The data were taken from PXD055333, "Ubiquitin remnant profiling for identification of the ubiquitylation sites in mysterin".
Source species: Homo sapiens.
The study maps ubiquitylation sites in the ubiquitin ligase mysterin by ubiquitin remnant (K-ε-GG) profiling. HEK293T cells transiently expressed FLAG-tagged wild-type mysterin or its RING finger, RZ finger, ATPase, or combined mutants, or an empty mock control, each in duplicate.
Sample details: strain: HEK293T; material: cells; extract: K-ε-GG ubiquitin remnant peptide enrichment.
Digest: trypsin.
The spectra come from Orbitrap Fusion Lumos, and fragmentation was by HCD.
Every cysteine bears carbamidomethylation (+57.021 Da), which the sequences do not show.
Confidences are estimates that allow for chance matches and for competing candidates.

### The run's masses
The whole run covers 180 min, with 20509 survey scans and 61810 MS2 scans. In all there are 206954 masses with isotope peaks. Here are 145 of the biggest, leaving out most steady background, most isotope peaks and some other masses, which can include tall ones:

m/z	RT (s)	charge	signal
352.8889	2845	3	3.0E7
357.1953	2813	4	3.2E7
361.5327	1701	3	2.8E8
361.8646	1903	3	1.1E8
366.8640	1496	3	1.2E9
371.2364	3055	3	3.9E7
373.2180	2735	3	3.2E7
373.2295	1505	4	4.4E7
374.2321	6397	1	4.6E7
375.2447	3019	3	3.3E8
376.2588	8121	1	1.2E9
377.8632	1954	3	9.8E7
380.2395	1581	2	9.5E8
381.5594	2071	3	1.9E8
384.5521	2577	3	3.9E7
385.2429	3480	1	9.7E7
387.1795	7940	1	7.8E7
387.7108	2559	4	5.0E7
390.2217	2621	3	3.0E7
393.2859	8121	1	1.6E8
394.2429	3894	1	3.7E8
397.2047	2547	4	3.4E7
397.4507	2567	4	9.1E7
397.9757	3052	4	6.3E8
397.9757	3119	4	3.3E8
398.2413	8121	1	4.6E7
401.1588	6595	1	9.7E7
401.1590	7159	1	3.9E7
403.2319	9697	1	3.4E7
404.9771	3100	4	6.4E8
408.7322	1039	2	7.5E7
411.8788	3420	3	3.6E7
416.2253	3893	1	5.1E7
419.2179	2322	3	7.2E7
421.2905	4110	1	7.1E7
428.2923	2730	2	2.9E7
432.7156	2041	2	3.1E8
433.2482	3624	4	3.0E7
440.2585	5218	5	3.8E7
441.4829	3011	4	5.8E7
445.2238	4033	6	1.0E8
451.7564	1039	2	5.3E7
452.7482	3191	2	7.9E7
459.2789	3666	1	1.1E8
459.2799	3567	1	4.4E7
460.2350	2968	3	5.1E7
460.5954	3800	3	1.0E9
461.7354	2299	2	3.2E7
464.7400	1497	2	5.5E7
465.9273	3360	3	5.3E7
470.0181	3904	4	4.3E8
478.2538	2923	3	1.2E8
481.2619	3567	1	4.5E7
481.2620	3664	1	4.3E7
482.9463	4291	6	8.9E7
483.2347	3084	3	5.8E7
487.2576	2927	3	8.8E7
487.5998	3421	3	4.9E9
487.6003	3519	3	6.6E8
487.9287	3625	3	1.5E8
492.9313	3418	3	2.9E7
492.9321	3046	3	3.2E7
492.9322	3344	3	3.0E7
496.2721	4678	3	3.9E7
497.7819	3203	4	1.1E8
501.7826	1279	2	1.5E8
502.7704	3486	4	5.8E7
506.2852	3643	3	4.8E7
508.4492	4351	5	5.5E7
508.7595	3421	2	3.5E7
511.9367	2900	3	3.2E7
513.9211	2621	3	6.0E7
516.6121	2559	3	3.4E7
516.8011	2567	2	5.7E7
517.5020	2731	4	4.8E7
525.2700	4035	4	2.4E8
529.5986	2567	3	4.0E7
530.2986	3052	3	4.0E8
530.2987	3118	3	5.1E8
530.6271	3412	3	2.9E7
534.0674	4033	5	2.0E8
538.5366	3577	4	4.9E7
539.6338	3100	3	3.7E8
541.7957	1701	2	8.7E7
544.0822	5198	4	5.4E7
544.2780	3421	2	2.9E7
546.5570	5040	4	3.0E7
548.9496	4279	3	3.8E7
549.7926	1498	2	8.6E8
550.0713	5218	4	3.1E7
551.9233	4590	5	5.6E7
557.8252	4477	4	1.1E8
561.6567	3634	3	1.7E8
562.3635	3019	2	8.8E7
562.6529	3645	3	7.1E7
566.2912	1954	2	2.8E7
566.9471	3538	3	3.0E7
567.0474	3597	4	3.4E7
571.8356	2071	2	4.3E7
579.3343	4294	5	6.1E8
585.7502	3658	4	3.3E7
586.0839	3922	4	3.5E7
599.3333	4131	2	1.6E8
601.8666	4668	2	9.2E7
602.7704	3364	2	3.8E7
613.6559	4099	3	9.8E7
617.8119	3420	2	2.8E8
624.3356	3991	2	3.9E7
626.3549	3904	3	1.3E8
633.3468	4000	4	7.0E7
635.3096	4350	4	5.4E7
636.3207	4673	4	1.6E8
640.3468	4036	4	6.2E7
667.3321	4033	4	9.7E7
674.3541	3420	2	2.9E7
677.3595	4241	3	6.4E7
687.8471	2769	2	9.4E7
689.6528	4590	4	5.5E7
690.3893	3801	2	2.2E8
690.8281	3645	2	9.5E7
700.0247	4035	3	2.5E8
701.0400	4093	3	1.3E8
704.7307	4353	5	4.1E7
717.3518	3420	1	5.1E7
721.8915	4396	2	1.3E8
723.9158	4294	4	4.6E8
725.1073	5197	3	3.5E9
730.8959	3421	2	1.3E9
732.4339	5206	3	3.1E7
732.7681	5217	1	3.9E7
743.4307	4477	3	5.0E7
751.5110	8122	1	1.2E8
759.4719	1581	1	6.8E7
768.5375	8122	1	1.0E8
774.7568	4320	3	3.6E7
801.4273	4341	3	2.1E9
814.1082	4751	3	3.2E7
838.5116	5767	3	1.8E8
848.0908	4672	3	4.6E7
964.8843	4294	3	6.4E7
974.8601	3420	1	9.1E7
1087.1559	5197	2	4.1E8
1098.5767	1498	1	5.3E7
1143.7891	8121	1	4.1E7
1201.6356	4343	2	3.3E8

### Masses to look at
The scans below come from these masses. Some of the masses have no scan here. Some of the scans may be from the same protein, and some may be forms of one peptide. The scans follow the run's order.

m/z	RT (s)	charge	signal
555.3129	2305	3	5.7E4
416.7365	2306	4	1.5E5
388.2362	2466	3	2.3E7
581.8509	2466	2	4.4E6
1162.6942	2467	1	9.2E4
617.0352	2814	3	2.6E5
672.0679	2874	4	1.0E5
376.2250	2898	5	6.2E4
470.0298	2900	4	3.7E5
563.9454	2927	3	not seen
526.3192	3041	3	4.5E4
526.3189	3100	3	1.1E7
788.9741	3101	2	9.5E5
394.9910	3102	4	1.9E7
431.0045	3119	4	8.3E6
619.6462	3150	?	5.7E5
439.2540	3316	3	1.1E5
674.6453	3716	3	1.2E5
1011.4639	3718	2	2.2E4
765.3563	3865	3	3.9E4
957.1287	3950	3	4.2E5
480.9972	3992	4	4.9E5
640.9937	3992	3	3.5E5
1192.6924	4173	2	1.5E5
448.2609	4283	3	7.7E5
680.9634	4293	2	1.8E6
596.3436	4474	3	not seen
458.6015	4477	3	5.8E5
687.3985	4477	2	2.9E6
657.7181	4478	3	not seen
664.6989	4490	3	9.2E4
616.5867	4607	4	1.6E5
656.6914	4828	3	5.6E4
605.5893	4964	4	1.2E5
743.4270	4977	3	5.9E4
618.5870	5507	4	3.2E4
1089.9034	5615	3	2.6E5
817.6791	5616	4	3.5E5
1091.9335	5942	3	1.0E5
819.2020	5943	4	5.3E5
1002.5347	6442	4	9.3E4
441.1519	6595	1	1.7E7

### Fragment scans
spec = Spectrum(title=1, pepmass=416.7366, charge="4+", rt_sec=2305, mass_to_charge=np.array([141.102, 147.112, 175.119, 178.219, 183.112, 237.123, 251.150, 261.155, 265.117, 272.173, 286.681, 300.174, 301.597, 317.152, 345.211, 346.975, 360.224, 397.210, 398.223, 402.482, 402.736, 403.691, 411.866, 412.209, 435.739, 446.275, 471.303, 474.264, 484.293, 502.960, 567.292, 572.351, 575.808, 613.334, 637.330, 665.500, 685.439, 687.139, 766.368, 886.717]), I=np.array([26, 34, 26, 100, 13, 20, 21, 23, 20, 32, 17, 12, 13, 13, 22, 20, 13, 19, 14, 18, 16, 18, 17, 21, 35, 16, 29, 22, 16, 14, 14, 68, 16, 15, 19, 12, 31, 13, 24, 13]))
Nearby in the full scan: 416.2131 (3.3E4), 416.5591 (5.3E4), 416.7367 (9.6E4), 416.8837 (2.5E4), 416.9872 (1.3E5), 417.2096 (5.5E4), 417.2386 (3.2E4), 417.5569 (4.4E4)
Peaks accounted for: 175.119 y1 +R, 272.173 y2 +P, 471.303 y4 +AK, 572.351 y5 +T, 286.681 y5^2, 685.439 y6 +L
Suggested sequence: TGK[GG]HDVQVLTAKPR (90%)

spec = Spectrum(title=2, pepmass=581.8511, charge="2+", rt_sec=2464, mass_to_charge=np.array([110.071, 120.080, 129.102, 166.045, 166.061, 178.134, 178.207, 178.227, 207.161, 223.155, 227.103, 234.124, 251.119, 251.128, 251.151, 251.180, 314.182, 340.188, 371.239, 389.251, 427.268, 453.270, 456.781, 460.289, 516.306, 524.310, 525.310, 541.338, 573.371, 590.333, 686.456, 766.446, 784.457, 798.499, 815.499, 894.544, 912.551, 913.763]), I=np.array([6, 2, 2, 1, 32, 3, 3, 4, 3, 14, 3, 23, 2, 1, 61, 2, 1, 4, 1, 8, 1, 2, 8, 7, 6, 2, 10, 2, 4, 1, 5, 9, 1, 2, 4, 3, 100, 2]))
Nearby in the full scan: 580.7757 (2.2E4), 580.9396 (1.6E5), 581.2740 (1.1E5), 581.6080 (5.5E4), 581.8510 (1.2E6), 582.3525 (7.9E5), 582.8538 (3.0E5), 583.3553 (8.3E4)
Peaks accounted for: 389.251 y2 +K[GG]K, 460.289 y3 +A, 573.371 y4 +L, 686.456 y5 +L, 815.499 y6 +E, 912.551 y7 +P, 456.781 y7^2, 525.310 y8^2 +H, 251.151 b2 +IH, 590.333 b5 +PEL, 129.102 y1-H2O, 371.239 y2-H2O, 894.544 y7-H2O, 516.306 y8-H2O^2, 223.155 a2, 227.103 internal PE, 314.182 internal AK[GG], 340.188 internal PEL, 427.268 internal LAK[GG], 453.270 internal PELL, 524.310 internal PELLA, 766.446 internal PELLAK[GG], 110.071 H immonium
Suggested sequence: IHPELLAK[GG]K (98%)

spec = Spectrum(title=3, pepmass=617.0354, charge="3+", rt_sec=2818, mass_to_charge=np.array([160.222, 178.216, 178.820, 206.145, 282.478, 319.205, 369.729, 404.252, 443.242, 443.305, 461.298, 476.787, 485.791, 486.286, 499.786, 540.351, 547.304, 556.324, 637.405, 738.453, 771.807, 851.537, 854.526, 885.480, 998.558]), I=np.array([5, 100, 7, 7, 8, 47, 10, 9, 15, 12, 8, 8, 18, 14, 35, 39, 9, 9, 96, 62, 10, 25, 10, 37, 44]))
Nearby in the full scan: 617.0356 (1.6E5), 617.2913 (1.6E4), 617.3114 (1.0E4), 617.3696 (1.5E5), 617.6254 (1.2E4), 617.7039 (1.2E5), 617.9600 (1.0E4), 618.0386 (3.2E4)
Peaks accounted for: 540.351 y5, 637.405 y6 +P, 319.205 y6^2, 738.453 y7 +T, 369.729 y7^2, 851.537 y8 +I, 885.480 b8, 443.242 b8^2, 998.558 b9 +I, 499.786 b9^2, 556.324 b10^2 +I
Suggested sequence: GSK[GG]GKLEAIITPPPAKK (65%) / GSKGK[GG]LEAIITPPPAKK (25%)

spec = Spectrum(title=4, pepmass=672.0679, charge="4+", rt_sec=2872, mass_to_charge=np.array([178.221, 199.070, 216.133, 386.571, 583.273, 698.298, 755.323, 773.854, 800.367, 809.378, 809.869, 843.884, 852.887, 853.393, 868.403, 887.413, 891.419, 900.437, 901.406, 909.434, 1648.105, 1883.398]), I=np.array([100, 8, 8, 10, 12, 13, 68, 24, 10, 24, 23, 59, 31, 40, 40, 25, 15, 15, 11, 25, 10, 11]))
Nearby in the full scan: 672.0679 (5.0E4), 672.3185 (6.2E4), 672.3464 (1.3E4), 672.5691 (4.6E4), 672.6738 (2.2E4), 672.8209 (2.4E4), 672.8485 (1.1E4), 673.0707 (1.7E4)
Peaks accounted for: 583.273 y5, 698.298 y6 +D, 755.323 y7 +G, 868.403 y8 +L, 901.406 y17^2, 216.133 b2 +SK, 773.854 b13^2, 809.378 b14^2 +A, 852.887 b15^2 +S, 909.434 b16^2 +I, 800.367 b14-H2O^2, 843.884 b15-H2O^2, 900.437 b16-H2O^2, 853.393 b15^2 M+1
Suggested sequence: SKTSK[GG]THTDTESEASILGDSGEYK (70%) / SK[GG]TSKTHTDTESEASILGDSGEYK (15%)

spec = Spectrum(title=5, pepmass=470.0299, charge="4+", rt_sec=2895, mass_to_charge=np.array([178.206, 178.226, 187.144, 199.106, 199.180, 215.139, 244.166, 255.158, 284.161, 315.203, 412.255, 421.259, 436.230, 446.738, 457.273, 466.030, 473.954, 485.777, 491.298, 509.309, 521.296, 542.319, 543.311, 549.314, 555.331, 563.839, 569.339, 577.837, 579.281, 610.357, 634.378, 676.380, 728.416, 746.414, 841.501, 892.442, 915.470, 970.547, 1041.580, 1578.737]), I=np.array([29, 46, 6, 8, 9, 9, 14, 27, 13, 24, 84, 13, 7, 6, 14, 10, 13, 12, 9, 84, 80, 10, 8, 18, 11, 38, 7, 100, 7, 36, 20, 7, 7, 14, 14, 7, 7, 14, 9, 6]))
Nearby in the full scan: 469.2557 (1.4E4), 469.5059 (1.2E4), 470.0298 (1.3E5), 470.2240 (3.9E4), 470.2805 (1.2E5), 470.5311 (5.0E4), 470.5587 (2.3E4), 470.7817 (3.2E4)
Peaks accounted for: 315.203 y3 +PAK, 412.255 y4 +P, 509.309 y5 +P, 255.158 y5^2, 610.357 y6 +T, 555.331 y15^3, 728.416 b6, 841.501 b7 +L, 421.259 b7^2, 970.547 b8 +E, 485.777 b8^2, 1041.580 b9 +A, 521.296 b9^2, 577.837 b10^2 +I, 634.378 b11^2 +I, 187.144 internal IT-CO, 199.106 internal TP, 215.139 internal IT
Suggested sequence: RGSK[GG]GKLEAIITPPPAK (65%) / RGSKGK[GG]LEAIITPPPAK (35%)

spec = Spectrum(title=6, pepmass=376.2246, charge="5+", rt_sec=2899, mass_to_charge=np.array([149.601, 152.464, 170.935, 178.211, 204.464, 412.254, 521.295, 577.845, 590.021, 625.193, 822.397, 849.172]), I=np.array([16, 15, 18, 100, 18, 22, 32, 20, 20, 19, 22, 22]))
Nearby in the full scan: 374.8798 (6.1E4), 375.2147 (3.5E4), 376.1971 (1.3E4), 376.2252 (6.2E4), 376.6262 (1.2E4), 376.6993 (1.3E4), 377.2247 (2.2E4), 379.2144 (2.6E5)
Peaks accounted for: 412.254 y4, 521.295 b9^2, 577.845 b10^2 +I
Suggested sequence: RGSKGK[GG]LEAIITPPPAK (30%) / RGSK[GG]GKLEAIITPPPAK (30%)

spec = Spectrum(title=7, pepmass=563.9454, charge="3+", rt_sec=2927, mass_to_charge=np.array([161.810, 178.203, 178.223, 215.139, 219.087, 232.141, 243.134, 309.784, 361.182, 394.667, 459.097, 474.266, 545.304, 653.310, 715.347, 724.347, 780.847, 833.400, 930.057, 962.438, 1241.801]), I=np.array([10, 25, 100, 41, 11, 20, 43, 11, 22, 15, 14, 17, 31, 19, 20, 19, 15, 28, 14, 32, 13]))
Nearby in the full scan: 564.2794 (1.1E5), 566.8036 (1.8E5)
Peaks accounted for: 232.141 y2 +GR, 361.182 y3 +E, 474.266 y4 +L, 545.304 y5 +A, 833.400 y7 +CQ, 962.438 y8 +E, 653.310 y10^2 +TK[GG], 724.347 y12^2 +AA, 243.134 b2 +LE, 715.347 y12-H2O^2, 215.139 a2
Suggested sequence: LEAATK[GG]ECQALEGR (99%)

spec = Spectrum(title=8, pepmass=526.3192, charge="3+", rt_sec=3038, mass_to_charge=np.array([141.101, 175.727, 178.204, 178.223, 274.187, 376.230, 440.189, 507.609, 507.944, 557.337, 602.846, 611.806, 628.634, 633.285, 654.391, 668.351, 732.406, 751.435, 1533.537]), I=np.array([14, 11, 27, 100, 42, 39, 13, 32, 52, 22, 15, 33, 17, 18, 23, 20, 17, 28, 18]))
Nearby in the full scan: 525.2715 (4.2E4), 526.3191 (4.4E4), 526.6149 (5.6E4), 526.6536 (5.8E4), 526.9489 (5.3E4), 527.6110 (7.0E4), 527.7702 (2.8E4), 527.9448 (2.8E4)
Peaks accounted for: 557.337 y4, 654.391 y5 +P, 751.435 y6 +P, 376.230 y6^2, 141.101 b3-H2O^2
Suggested sequence: GKLEAIITPPPAK[GG]K (30%) / GKLEAIITPPPAKK[GG] (25%)

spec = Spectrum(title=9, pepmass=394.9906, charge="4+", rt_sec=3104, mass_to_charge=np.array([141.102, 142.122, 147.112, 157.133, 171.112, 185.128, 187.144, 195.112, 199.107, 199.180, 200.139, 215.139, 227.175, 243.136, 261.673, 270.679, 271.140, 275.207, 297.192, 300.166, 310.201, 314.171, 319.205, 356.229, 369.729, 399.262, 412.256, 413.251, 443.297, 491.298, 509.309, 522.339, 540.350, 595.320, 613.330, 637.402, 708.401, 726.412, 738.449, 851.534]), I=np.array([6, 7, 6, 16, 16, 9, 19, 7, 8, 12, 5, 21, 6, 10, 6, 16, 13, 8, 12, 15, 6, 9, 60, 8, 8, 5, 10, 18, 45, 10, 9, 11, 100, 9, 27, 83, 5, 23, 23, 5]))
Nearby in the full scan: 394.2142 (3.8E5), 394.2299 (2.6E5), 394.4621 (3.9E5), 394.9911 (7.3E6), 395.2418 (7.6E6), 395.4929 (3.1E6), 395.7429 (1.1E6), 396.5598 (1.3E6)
Peaks accounted for: 147.112 y1 +K, 275.207 y2 +K, 443.297 y4 +PA, 540.350 y5 +P, 270.679 y5^2, 637.402 y6 +P, 319.205 y6^2, 738.449 y7 +T, 369.729 y7^2, 851.534 y8 +I, 300.166 b2 +GK[GG], 413.251 b3 +L, 613.330 b5 +EA, 726.412 b6 +I, 595.320 b5-H2O, 708.401 b6-H2O, 157.133 internal AI-CO, 171.112 internal TP-CO, 185.128 internal AI, 187.144 internal IT-CO, 195.112 internal PP, 199.107 internal TP, 199.180 internal II-CO, 200.139 internal AK, 215.139 internal IT, 227.175 internal II, 297.192 internal PAK, 314.171 internal LEA, 356.229 internal K[GG]L, 399.262 internal AIIT, 491.298 internal PPPAK
Suggested sequence: GK[GG]LEAIITPPPAKK (99%)

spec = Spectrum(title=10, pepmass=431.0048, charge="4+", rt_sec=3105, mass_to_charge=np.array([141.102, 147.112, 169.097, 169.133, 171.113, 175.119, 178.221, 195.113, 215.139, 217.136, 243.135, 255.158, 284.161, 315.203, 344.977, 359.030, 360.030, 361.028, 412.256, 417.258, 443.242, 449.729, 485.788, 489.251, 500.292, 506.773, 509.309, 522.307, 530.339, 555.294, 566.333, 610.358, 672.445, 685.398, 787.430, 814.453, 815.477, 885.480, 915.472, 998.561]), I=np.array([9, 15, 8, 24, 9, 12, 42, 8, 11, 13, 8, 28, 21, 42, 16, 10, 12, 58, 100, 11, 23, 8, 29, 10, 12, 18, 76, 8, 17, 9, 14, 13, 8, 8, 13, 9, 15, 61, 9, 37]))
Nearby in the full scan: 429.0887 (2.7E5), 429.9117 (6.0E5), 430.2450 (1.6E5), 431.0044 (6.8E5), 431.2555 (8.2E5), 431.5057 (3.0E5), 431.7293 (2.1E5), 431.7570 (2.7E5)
Peaks accounted for: 147.112 y1 +K, 315.203 y3 +PA, 412.256 y4 +P, 509.309 y5 +P, 255.158 y5^2, 610.358 y6 +T, 685.398 b6, 814.453 b7 +E, 885.480 b8 +A, 443.242 b8^2, 998.561 b9 +I, 555.294 b5-NH3, 141.102 internal PA-CO, 169.097 internal PA, 195.113 internal PP, 215.139 internal IT, 243.135 internal LE
Suggested sequence: GSK[GG]GKLEAIITPPPAK (50%) / GSKGK[GG]LEAIITPPPAK (45%)

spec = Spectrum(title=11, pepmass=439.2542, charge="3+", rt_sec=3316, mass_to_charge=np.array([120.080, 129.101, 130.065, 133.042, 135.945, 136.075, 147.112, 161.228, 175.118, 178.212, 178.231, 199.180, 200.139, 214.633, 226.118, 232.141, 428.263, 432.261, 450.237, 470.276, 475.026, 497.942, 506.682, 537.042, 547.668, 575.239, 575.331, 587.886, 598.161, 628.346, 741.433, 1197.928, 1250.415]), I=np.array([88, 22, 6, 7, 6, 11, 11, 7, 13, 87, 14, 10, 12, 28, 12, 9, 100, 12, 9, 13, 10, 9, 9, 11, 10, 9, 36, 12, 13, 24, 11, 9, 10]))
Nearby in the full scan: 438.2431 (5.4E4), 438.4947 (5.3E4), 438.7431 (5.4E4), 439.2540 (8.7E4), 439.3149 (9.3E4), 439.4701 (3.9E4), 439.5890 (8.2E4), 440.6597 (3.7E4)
Peaks accounted for: 175.118 y1 +R, 232.141 y2 +G, 428.263 y4 +PV, 214.633 y4^2, 575.331 y5 +F, 628.346 b6, 741.433 b7 +I, 470.276 internal K[GG]AGV, 120.080 F immonium
Suggested sequence: SAK[GG]AGVIFPVGR (90%)

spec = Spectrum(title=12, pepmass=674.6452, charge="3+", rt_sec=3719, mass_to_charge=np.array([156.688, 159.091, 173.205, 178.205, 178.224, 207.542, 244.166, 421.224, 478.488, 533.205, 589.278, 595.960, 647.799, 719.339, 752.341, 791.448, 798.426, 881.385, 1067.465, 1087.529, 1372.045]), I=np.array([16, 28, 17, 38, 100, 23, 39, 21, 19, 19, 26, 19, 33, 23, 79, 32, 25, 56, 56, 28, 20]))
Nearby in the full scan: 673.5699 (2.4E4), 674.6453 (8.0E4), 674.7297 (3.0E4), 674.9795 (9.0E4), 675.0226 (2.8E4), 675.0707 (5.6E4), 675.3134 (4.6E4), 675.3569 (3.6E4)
Peaks accounted for: 244.166 y2 +PK, 589.278 y5 +CGQ, 752.341 y6 +Y, 881.385 y7 +E, 1067.465 y8 +W, 719.339 y10^2 +K[GG]Q, 159.091 W immonium
Suggested sequence: NPEMLK[GG]QWEYCGQPK (90%)

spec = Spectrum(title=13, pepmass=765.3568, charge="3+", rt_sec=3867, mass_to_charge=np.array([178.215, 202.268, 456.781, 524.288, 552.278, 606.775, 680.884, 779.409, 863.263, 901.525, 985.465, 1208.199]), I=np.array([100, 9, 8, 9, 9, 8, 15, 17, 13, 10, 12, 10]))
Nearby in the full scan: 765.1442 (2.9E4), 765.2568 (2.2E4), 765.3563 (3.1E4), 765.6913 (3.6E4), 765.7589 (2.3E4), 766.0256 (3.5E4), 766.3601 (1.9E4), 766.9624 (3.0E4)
Peaks accounted for: 552.278 y6, 779.409 y9 +GAV, 863.263 b8
Suggested sequence: CGDCPSADPTVK[GG]LGAVGGSGFK (60%)

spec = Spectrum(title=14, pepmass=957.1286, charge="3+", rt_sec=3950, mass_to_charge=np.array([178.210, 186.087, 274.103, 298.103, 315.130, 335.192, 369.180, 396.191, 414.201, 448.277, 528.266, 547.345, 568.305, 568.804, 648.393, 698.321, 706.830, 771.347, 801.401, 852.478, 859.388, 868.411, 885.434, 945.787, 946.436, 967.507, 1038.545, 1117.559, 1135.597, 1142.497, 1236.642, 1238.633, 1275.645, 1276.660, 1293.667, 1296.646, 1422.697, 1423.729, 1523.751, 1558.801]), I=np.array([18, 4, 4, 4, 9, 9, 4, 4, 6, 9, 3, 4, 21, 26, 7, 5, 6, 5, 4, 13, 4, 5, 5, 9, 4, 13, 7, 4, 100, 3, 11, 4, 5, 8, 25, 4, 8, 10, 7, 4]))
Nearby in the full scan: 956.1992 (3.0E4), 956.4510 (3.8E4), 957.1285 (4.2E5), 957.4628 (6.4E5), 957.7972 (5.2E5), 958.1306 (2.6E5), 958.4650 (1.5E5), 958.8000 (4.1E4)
Peaks accounted for: 335.192 y3 +STK, 448.277 y4 +L, 547.345 y5 +V, 648.393 y6 +T, 852.478 y8 +GF, 967.507 y9 +D, 1038.545 y10 +A, 1135.597 y11 +P, 568.305 y11^2, 1236.642 y12 +T, 1293.667 y13 +G, 1422.697 y14 +E, 1523.751 y15 +T, 186.087 b2 +QG, 315.130 b3 +E, 414.201 b4 +V, 885.434 b8, 1275.645 y13-H2O, 298.103 b3-NH3, 396.191 b4-H2O, 868.411 b8-NH3, 859.388 b17-NH3^2, 274.103 internal SAD, 568.804 y11^2 M+1
Suggested sequence: QGEVSK[GG]AASADSTTEGTPADGFTVLSTK (99%)

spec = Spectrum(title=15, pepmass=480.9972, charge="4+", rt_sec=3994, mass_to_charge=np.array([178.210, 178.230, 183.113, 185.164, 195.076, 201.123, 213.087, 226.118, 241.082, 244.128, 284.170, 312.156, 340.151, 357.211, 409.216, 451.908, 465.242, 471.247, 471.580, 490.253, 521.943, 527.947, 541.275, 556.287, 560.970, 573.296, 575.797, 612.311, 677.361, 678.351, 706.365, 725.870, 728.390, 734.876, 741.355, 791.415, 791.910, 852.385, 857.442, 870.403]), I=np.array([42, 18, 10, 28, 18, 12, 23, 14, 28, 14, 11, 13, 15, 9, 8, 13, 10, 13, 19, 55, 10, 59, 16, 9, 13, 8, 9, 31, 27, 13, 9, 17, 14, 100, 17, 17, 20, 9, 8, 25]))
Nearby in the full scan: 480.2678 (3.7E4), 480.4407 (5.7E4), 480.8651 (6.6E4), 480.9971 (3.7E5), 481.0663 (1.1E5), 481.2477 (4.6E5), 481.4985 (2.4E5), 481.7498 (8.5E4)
Peaks accounted for: 284.170 y2 +HK, 541.275 y4 +EQ, 612.311 y5 +A, 741.355 y6 +E, 870.403 y7 +E, 556.287 y9^2 +LK, 677.361 y10^2 +K[GG], 451.908 y10^3, 734.876 y11^2 +D, 490.253 y11^3, 791.415 y12^2 +I, 527.947 y12^3, 560.970 y13^3 +V, 241.082 b2 +[Gln->pyro-Glu]-QE, 340.151 b3 +V, 852.385 y7-H2O, 725.870 y11-H2O^2, 213.087 a2, 312.156 a3, 791.910 y12^2 M+1
Suggested sequence: [Gln->pyro-Glu]-QEVIDK[GG]LKEEAEQHK (90%) / [Gln->pyro-Glu]-QEVIDKLK[GG]EEAEQHK (10%)

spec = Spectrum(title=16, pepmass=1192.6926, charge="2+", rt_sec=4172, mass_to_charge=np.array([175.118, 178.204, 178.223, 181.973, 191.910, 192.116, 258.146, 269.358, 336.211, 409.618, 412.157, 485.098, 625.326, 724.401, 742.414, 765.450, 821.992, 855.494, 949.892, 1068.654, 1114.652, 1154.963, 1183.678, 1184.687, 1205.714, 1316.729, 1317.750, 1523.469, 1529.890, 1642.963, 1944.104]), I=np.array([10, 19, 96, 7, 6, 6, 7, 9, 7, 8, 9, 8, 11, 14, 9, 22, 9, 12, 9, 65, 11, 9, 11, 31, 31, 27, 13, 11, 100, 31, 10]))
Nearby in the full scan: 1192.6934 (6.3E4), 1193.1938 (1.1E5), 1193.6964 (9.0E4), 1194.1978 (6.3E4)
Peaks accounted for: 175.118 y1 +R, 1068.654 y8, 1205.714 y9 +H, 1529.890 y12 +PNI, 765.450 y12^2, 1642.963 y13 +L, 821.992 y13^2, 1114.652 y20^2, 258.146 b3 +GVT, 742.414 b9, 855.494 b10 +L, 1316.729 b14, 625.326 b8-H2O, 724.401 b9-H2O, 1183.678 parent-H2O^2
Suggested sequence: GVTIASGGVLPNIHPELLAK[GG]KR (50%) / GVTIASGGVLPNIHPELLAKK[GG]R (40%)

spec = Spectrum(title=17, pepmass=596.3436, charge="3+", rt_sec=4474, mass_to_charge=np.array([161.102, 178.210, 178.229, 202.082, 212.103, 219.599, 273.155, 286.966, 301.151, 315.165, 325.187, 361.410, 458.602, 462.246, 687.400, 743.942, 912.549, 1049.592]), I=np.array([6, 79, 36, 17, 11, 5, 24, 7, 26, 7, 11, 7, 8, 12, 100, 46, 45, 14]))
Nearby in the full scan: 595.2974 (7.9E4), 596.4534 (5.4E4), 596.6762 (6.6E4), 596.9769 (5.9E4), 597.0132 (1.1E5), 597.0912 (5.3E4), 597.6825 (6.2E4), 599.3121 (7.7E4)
Peaks accounted for: 912.549 y7, 687.400 y11^2, 743.942 y12^2 +L, 202.082 b3 +SGG, 301.151 b4 +V, 273.155 a4, 212.103 internal PN, 325.187 internal LPN, 462.246 internal PNIH
Suggested sequence: SGGVLPNIHPELLAK[GG]K (80%) / SGGVLPNIHPELLAKK[GG] (10%)

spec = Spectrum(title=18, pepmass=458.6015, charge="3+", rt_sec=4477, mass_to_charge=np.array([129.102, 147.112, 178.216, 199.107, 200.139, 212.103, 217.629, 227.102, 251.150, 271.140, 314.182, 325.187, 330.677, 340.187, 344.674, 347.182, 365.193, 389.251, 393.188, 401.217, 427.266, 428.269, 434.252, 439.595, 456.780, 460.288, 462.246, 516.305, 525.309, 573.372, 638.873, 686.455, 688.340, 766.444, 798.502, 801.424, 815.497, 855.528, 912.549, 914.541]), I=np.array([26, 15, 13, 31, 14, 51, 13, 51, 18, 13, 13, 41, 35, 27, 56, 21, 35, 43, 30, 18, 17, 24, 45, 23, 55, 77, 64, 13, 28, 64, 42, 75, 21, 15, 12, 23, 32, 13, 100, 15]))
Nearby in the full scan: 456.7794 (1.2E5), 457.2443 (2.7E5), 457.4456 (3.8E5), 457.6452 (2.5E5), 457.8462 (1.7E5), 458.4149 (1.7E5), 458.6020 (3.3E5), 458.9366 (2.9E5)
Relative to scan 2, the neutral mass is about 211.10 Da heavier. Recurring here: scan 2's y2, y3, y4, y5, y6, y7, y7^2 and y8^2. Shifted by that mass: scan 2's b2 to 462.246 (b4 here), b5 to 801.424 (b7 here).
Peaks accounted for: 147.112 y1 +K, 389.251 y2 +K[GG], 460.288 y3 +A, 573.372 y4 +L, 686.455 y5 +L, 815.497 y6 +E, 912.549 y7 +P, 456.780 y7^2, 525.309 y8^2 +H, 638.873 y10^2 +NI, 212.103 b2 +PN, 325.187 b3 +I, 462.246 b4 +H, 688.340 b6 +PE, 344.674 b6^2, 801.424 b7 +L, 401.217 b7^2, 129.102 y1-H2O, 516.305 y8-H2O^2, 434.252 a4, 199.107 internal PE-CO, 227.102 internal PE, 251.150 internal IH, 314.182 internal AK[GG], 340.187 internal PEL, 365.193 internal NIH, 427.266 internal LAK[GG], 766.444 internal PELLAK[GG]
Suggested sequence: PNIHPELLAK[GG]K (99%)

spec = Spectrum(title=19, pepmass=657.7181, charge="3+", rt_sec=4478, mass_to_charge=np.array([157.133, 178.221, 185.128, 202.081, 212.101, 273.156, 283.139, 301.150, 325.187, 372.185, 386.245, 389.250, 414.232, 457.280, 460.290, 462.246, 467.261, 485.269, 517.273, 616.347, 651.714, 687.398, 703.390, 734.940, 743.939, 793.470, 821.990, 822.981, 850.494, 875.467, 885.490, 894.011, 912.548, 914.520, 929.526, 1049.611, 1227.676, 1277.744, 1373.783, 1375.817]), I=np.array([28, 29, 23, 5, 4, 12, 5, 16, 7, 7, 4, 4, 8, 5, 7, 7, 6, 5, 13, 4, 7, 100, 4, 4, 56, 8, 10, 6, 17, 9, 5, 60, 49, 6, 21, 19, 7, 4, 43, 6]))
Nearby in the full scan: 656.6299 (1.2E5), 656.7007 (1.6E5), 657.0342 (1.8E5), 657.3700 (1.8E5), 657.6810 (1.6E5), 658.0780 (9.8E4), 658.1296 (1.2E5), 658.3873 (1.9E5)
Relative to scan 18, this peptide measures about 597.35 Da heavier. The peaks in common include that scan's y2, y3 and y7.
Peaks accounted for: 389.250 y2 +K[GG]K, 460.290 y3 +A, 912.548 y7, 1049.611 y8 +H, 1373.783 y11 +PNI, 687.398 y11^2, 743.939 y12^2 +L, 793.470 y13^2 +V, 821.990 y14^2 +G, 850.494 y15^2 +G, 894.011 y16^2 +S, 929.526 y17^2 +A, 185.128 b2 +IA, 485.269 b6, 734.940 y12-H2O^2, 885.490 y16-NH3^2, 467.261 b6-H2O, 157.133 a2, 651.714 parent-H2O^3, 202.081 internal SGG, 212.101 internal PN, 301.150 internal SGGV, 325.187 internal LPN, 462.246 internal PNIH
Suggested sequence: IASGGVLPNIHPELLAK[GG]K (90%) / IASGGVLPNIHPELLAKK[GG] (10%)

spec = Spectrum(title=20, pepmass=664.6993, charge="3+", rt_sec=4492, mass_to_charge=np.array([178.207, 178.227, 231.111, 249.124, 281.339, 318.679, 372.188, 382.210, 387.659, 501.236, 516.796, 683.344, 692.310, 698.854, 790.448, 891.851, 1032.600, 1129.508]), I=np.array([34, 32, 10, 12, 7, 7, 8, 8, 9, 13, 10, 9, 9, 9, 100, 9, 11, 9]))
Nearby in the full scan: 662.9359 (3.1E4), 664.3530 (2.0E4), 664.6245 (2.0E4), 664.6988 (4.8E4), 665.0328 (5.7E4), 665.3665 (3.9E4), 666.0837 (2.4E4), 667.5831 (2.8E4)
Peaks accounted for: 790.448 y7, 1032.600 y8 +K[GG], 516.796 y8^2, 372.188 b3-H2O, 501.236 b4-H2O, 249.124 a2, 382.210 internal PGQV
Suggested sequence: EFIESLQLK[GG]PGQVVYK (60%)

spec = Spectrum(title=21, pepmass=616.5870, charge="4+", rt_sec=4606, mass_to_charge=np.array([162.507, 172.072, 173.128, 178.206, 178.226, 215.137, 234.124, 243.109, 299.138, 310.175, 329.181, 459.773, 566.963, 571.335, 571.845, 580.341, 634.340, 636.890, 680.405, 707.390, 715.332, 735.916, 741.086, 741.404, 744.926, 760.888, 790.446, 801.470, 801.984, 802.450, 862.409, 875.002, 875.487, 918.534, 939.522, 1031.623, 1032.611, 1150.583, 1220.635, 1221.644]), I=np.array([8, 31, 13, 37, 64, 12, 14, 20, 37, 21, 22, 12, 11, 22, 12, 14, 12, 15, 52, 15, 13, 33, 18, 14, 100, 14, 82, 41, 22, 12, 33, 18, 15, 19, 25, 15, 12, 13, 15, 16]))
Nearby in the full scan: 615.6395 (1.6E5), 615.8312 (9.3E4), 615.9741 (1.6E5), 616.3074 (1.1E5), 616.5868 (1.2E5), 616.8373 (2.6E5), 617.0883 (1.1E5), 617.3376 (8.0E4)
Peaks accounted for: 310.175 y2 +YK, 790.446 y7, 918.534 y8 +K, 459.773 y8^2, 1031.623 y9 +L, 580.341 y10^2 +Q, 636.890 y11^2 +L, 680.405 y12^2 +S, 744.926 y13^2 +E, 801.470 y14^2 +I, 875.002 y15^2 +F, 939.522 y16^2 +E, 707.390 y17^3 +K[GG], 741.086 y18^3 +T, 172.072 b2 +GN, 243.109 b3 +A, 715.332 b6 +TK[GG]E, 862.409 b7 +F, 735.916 y13-H2O^2, 1150.583 b20-NH3^2, 329.181 internal SLQ
Suggested sequence: GNATK[GG]EFIESLQLKPGQVVYK (99%)

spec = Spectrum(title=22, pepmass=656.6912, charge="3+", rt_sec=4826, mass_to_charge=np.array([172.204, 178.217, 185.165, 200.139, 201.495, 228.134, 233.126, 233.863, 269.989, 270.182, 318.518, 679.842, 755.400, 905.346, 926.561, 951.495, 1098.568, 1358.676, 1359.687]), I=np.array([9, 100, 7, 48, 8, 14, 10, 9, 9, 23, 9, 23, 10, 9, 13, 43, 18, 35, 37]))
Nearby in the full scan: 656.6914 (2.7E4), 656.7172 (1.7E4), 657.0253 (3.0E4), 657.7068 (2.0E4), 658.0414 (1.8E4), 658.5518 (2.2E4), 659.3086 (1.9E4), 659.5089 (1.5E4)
Peaks accounted for: 951.495 y7, 1098.568 y8 +F, 1358.676 y10 +PY, 679.842 y10^2, 228.134 b2 +NI, 200.139 a2, 270.182 internal IGV, 1359.687 y10 M+1
Suggested sequence: NIIGVIPYFPYSK[GG]QSK (80%) / NIIGVIPYFPYSKQSK[GG] (5%)

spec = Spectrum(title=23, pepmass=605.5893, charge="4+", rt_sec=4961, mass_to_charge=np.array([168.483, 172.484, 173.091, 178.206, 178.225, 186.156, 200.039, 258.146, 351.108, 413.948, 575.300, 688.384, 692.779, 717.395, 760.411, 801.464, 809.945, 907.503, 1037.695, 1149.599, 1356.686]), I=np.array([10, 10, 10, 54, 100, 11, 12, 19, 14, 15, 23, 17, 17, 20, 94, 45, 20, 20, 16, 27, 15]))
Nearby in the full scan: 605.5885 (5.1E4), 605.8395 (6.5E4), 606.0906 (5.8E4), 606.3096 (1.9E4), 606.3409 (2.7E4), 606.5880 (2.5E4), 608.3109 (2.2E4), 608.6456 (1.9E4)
Peaks accounted for: 1149.599 y10, 575.300 y10^2, 688.384 y12^2 +LI, 760.411 y14^2 +SG, 809.945 y15^2 +V, 801.464 b7, 258.146 y2-H2O
Suggested sequence: LGAK[GG]LGFVSGLINQGKVEAFEK (60%)

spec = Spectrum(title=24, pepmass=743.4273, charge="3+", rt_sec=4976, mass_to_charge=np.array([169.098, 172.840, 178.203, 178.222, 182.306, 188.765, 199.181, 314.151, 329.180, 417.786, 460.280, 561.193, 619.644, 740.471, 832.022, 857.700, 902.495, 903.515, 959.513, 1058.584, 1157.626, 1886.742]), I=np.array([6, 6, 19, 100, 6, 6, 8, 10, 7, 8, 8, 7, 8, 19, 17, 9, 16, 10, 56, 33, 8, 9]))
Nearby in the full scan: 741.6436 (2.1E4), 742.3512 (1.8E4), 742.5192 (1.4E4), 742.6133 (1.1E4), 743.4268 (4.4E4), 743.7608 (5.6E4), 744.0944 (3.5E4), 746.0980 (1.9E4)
Peaks accounted for: 460.280 y4, 902.495 y8, 959.513 y9 +G, 1058.584 y10 +V, 740.471 b6, 329.180 y3-H2O, 199.181 a2
Suggested sequence: LLK[GG]ASIPFSVVGSNQLIEAK (90%)

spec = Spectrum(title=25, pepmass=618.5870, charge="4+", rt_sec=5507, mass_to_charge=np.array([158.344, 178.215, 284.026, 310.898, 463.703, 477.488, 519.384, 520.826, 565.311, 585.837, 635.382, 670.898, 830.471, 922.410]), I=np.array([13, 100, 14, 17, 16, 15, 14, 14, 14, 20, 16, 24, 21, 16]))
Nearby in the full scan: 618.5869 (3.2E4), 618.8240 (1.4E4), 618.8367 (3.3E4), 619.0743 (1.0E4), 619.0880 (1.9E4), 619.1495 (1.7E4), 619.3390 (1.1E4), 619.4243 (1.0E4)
Peaks accounted for: 830.471 y5, 585.837 y9^2, 635.382 y10^2 +V, 670.898 y11^2 +A
Suggested sequence: VTFLCGDAGPLAVGAVIYHK[GG]LR (60%)

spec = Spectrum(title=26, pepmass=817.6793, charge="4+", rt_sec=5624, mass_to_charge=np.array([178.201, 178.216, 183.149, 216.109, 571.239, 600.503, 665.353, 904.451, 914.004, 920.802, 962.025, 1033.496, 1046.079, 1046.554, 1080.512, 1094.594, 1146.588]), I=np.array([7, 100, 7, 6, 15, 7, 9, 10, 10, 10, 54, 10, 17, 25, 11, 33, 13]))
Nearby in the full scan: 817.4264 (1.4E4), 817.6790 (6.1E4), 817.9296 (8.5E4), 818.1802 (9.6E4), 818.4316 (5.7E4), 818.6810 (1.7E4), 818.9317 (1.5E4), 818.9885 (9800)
Peaks accounted for: 904.451 y7, 1033.496 y8 +E, 1146.588 y9 +L, 962.025 y15^2, 665.353 y16^3 +A, 1046.079 y17^2 +P, 1094.594 y18^2 +P, 1080.512 b11, 571.239 internal PEGEAS
Suggested sequence: ADIPLPEGEASPPAPPLK[GG]QVLEMQEQLQK (90%)

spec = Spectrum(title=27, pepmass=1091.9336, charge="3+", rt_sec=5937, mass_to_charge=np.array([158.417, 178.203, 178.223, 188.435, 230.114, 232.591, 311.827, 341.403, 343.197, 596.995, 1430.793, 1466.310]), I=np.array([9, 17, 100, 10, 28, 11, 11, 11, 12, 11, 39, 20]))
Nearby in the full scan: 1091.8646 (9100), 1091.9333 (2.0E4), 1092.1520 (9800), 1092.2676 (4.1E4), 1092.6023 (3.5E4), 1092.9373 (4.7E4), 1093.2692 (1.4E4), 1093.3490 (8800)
Peaks accounted for: 1430.793 y27^2, 1466.310 y28^2 +A, 230.114 b2 +TQ, 343.197 b3 +I
Suggested sequence: TQIAPGSQTVLGIGPGPADLIDKVTGHLK[GG]LY (30%) / TQIAPGSQTVLGIGPGPADLIDK[GG]VTGHLKLY (25%)

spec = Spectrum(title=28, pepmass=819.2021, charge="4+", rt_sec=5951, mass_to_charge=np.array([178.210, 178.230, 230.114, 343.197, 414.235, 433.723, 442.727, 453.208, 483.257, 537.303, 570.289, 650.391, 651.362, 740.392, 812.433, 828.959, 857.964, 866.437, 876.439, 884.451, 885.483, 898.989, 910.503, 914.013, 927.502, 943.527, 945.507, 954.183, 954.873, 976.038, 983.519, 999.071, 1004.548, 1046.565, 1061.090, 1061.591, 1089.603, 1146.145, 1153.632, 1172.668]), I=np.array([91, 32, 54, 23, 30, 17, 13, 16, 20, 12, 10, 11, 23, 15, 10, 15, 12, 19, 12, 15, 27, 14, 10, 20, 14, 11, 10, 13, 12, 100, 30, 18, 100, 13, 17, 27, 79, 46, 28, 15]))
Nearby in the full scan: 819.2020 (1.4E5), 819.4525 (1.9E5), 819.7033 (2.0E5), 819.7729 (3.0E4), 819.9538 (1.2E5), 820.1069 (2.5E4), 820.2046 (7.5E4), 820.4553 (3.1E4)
Peaks accounted for: 537.303 y3 +K[GG]LY, 650.391 y4 +L, 945.507 y7 +TGH, 1172.668 y9 +KV, 898.989 y15^2, 927.502 y16^2 +G, 976.038 y17^2 +P, 1004.548 y18^2 +G, 1061.090 y19^2 +I, 1089.603 y20^2 +G, 1146.145 y21^2 +L, 954.183 y27^3, 230.114 b2 +TQ, 343.197 b3 +I, 414.235 b4 +A, 884.451 b9, 983.519 b10 +V, 1153.632 b12 +LG, 866.437 b9-H2O, 570.289 internal PGSQTV, 1061.591 y19^2 M+1
Suggested sequence: TQIAPGSQTVLGIGPGPADLIDKVTGHLK[GG]LY (98%)

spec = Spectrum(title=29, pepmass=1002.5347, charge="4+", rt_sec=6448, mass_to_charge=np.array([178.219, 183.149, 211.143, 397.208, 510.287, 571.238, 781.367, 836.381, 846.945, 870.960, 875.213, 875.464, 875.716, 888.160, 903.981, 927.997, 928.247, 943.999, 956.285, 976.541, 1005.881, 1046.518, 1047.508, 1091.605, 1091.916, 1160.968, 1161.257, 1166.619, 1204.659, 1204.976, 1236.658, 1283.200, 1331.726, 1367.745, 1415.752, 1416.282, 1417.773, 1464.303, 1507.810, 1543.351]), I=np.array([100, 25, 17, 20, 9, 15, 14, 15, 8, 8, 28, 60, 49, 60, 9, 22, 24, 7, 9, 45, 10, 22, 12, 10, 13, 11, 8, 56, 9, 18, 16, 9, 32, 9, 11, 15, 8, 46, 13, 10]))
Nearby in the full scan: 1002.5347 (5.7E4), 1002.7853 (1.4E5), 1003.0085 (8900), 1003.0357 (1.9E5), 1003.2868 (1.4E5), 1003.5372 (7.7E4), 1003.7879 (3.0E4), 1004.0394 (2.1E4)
Peaks accounted for: 1283.200 y20^2, 1331.726 y21^2 +P, 888.160 y21^3, 1415.752 y23^2 +PA, 1464.303 y24^2 +P, 976.541 y24^3, 1507.810 y25^2 +S, 1543.351 y26^2 +A, 1166.619 y30^3, 1236.658 y32^3 +PL, 397.208 b4, 510.287 b5 +L, 1367.745 y11-NH3, 571.238 internal PEGEAS
Suggested sequence: ADIPLPEGEASPPAPPLK[GG]QVLEMQEQLQKLEVELR (80%) / ADIPLPEGEASPPAPPLKQVLEMQEQLQK[GG]LEVELR (10%)

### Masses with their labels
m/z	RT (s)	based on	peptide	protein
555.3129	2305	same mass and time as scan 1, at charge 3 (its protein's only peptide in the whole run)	TGK[GG]HDVQVLTAKPR	CSPG4 (rests on one peptide)
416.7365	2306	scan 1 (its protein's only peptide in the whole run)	TGK[GG]HDVQVLTAKPR	CSPG4 (rests on one peptide)
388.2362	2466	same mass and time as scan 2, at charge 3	IHPELLAK[GG]K	MACROH2A1 (or a close relative)
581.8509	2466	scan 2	IHPELLAK[GG]K	MACROH2A1 (or a close relative)
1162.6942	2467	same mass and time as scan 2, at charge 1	IHPELLAK[GG]K	MACROH2A1 (or a close relative)
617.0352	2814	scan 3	GSK[GG]GKLEAIITPPPAKK (site uncertain)	MACROH2A1
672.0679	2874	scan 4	SKTSK[GG]THTDTESEASILGDSGEYK (site uncertain)	PTRH2
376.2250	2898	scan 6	RGSKGK[GG]LEAIITPPPAK (only a guess)	MACROH2A1, if the peptide is right
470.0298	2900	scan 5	RGSK[GG]GKLEAIITPPPAK (site uncertain)	MACROH2A1
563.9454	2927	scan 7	LEAATK[GG]ECQALEGR	IKBKG
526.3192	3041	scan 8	GKLEAIITPPPAK[GG]K (only a guess)	MACROH2A1, if the peptide is right
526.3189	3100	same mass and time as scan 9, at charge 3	GK[GG]LEAIITPPPAKK	MACROH2A1
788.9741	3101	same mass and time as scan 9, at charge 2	GK[GG]LEAIITPPPAKK	MACROH2A1
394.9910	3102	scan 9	GK[GG]LEAIITPPPAKK	MACROH2A1
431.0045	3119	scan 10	GSK[GG]GKLEAIITPPPAK (site uncertain)	MACROH2A1
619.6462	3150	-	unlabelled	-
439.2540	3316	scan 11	SAK[GG]AGVIFPVGR	MACROH2A1
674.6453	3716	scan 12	NPEMLK[GG]QWEYCGQPK	PTRH2
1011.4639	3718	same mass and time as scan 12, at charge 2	NPEMLK[GG]QWEYCGQPK	PTRH2
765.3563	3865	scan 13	CGDCPSADPTVK[GG]LGAVGGSGFK (uncertain)	ELP1, if the peptide is right
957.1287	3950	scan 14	QGEVSK[GG]AASADSTTEGTPADGFTVLSTK	MACROH2A1
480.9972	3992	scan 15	[Gln->pyro-Glu]-QEVIDK[GG]LKEEAEQHK (site uncertain)	IKBKG
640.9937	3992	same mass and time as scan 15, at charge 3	[Gln->pyro-Glu]-QEVIDK[GG]LKEEAEQHK (site uncertain)	IKBKG
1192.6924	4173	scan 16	GVTIASGGVLPNIHPELLAK[GG]KR (site uncertain)	MACROH2A1
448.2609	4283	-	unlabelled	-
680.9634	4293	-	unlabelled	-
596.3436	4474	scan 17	SGGVLPNIHPELLAK[GG]K (site uncertain)	MACROH2A1
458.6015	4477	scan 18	PNIHPELLAK[GG]K	MACROH2A1
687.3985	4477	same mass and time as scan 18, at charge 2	PNIHPELLAK[GG]K	MACROH2A1
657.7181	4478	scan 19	IASGGVLPNIHPELLAK[GG]K (site uncertain)	MACROH2A1
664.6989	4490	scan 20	EFIESLQLK[GG]PGQVVYK (uncertain)	ZDHHC3, if the peptide is right
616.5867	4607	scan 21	GNATK[GG]EFIESLQLKPGQVVYK	ZDHHC3
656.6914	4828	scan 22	NIIGVIPYFPYSK[GG]QSK (site uncertain)	PRPSAP1
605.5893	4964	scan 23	LGAK[GG]LGFVSGLINQGKVEAFEK (uncertain)	ATP6V0A2, if the peptide is right
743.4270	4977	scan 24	LLK[GG]ASIPFSVVGSNQLIEAK	SEPTIN2
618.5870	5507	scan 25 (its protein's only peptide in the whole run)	VTFLCGDAGPLAVGAVIYHK[GG]LR (uncertain)	LANCL2, if the peptide is right (rests on one peptide)
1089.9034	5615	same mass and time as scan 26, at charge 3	ADIPLPEGEASPPAPPLK[GG]QVLEMQEQLQK	ATP6V0A2
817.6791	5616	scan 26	ADIPLPEGEASPPAPPLK[GG]QVLEMQEQLQK	ATP6V0A2
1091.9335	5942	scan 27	TQIAPGSQTVLGIGPGPADLIDKVTGHLK[GG]LY (only a guess)	PTRH2, if the peptide is right
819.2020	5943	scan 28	TQIAPGSQTVLGIGPGPADLIDKVTGHLK[GG]LY	PTRH2
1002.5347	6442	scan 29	ADIPLPEGEASPPAPPLK[GG]QVLEMQEQLQKLEVELR (site uncertain)	ATP6V0A2
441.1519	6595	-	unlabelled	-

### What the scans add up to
- Scans 2, 3, 5, 9, 10, 11, 14, 16, 17, 18 and 19: 11 peptides of Core histone macro-H2A.1 (MACROH2A1, O75367). These scans cover residues 16-27, 97-135 and 162-189 of its 369 residues. 1 of the peptides could also come from a close relative. Scans 6 and 8 may belong here too.
- Scans 4, 12 and 28: 3 peptides of Peptidyl-tRNA hydrolase 2, mitochondrial (PTRH2, Q9Y3E5). These scans cover residues 43-66, 101-115 and 149-179 of its 179 residues. Scan 27 may belong here too.
- Scans 7 and 15: 2 peptides of NF-kappa-B essential modulator (IKBKG, Q9Y6K9). These scans cover residues 160-173 and 278-292 of its 419 residues.
- Scans 26 and 29: 2 peptides of V-type proton ATPase 116 kDa subunit a 2 (ATP6V0A2, Q9Y487). These scans cover residues 75-109 of its 856 residues. Scan 23 may belong here too.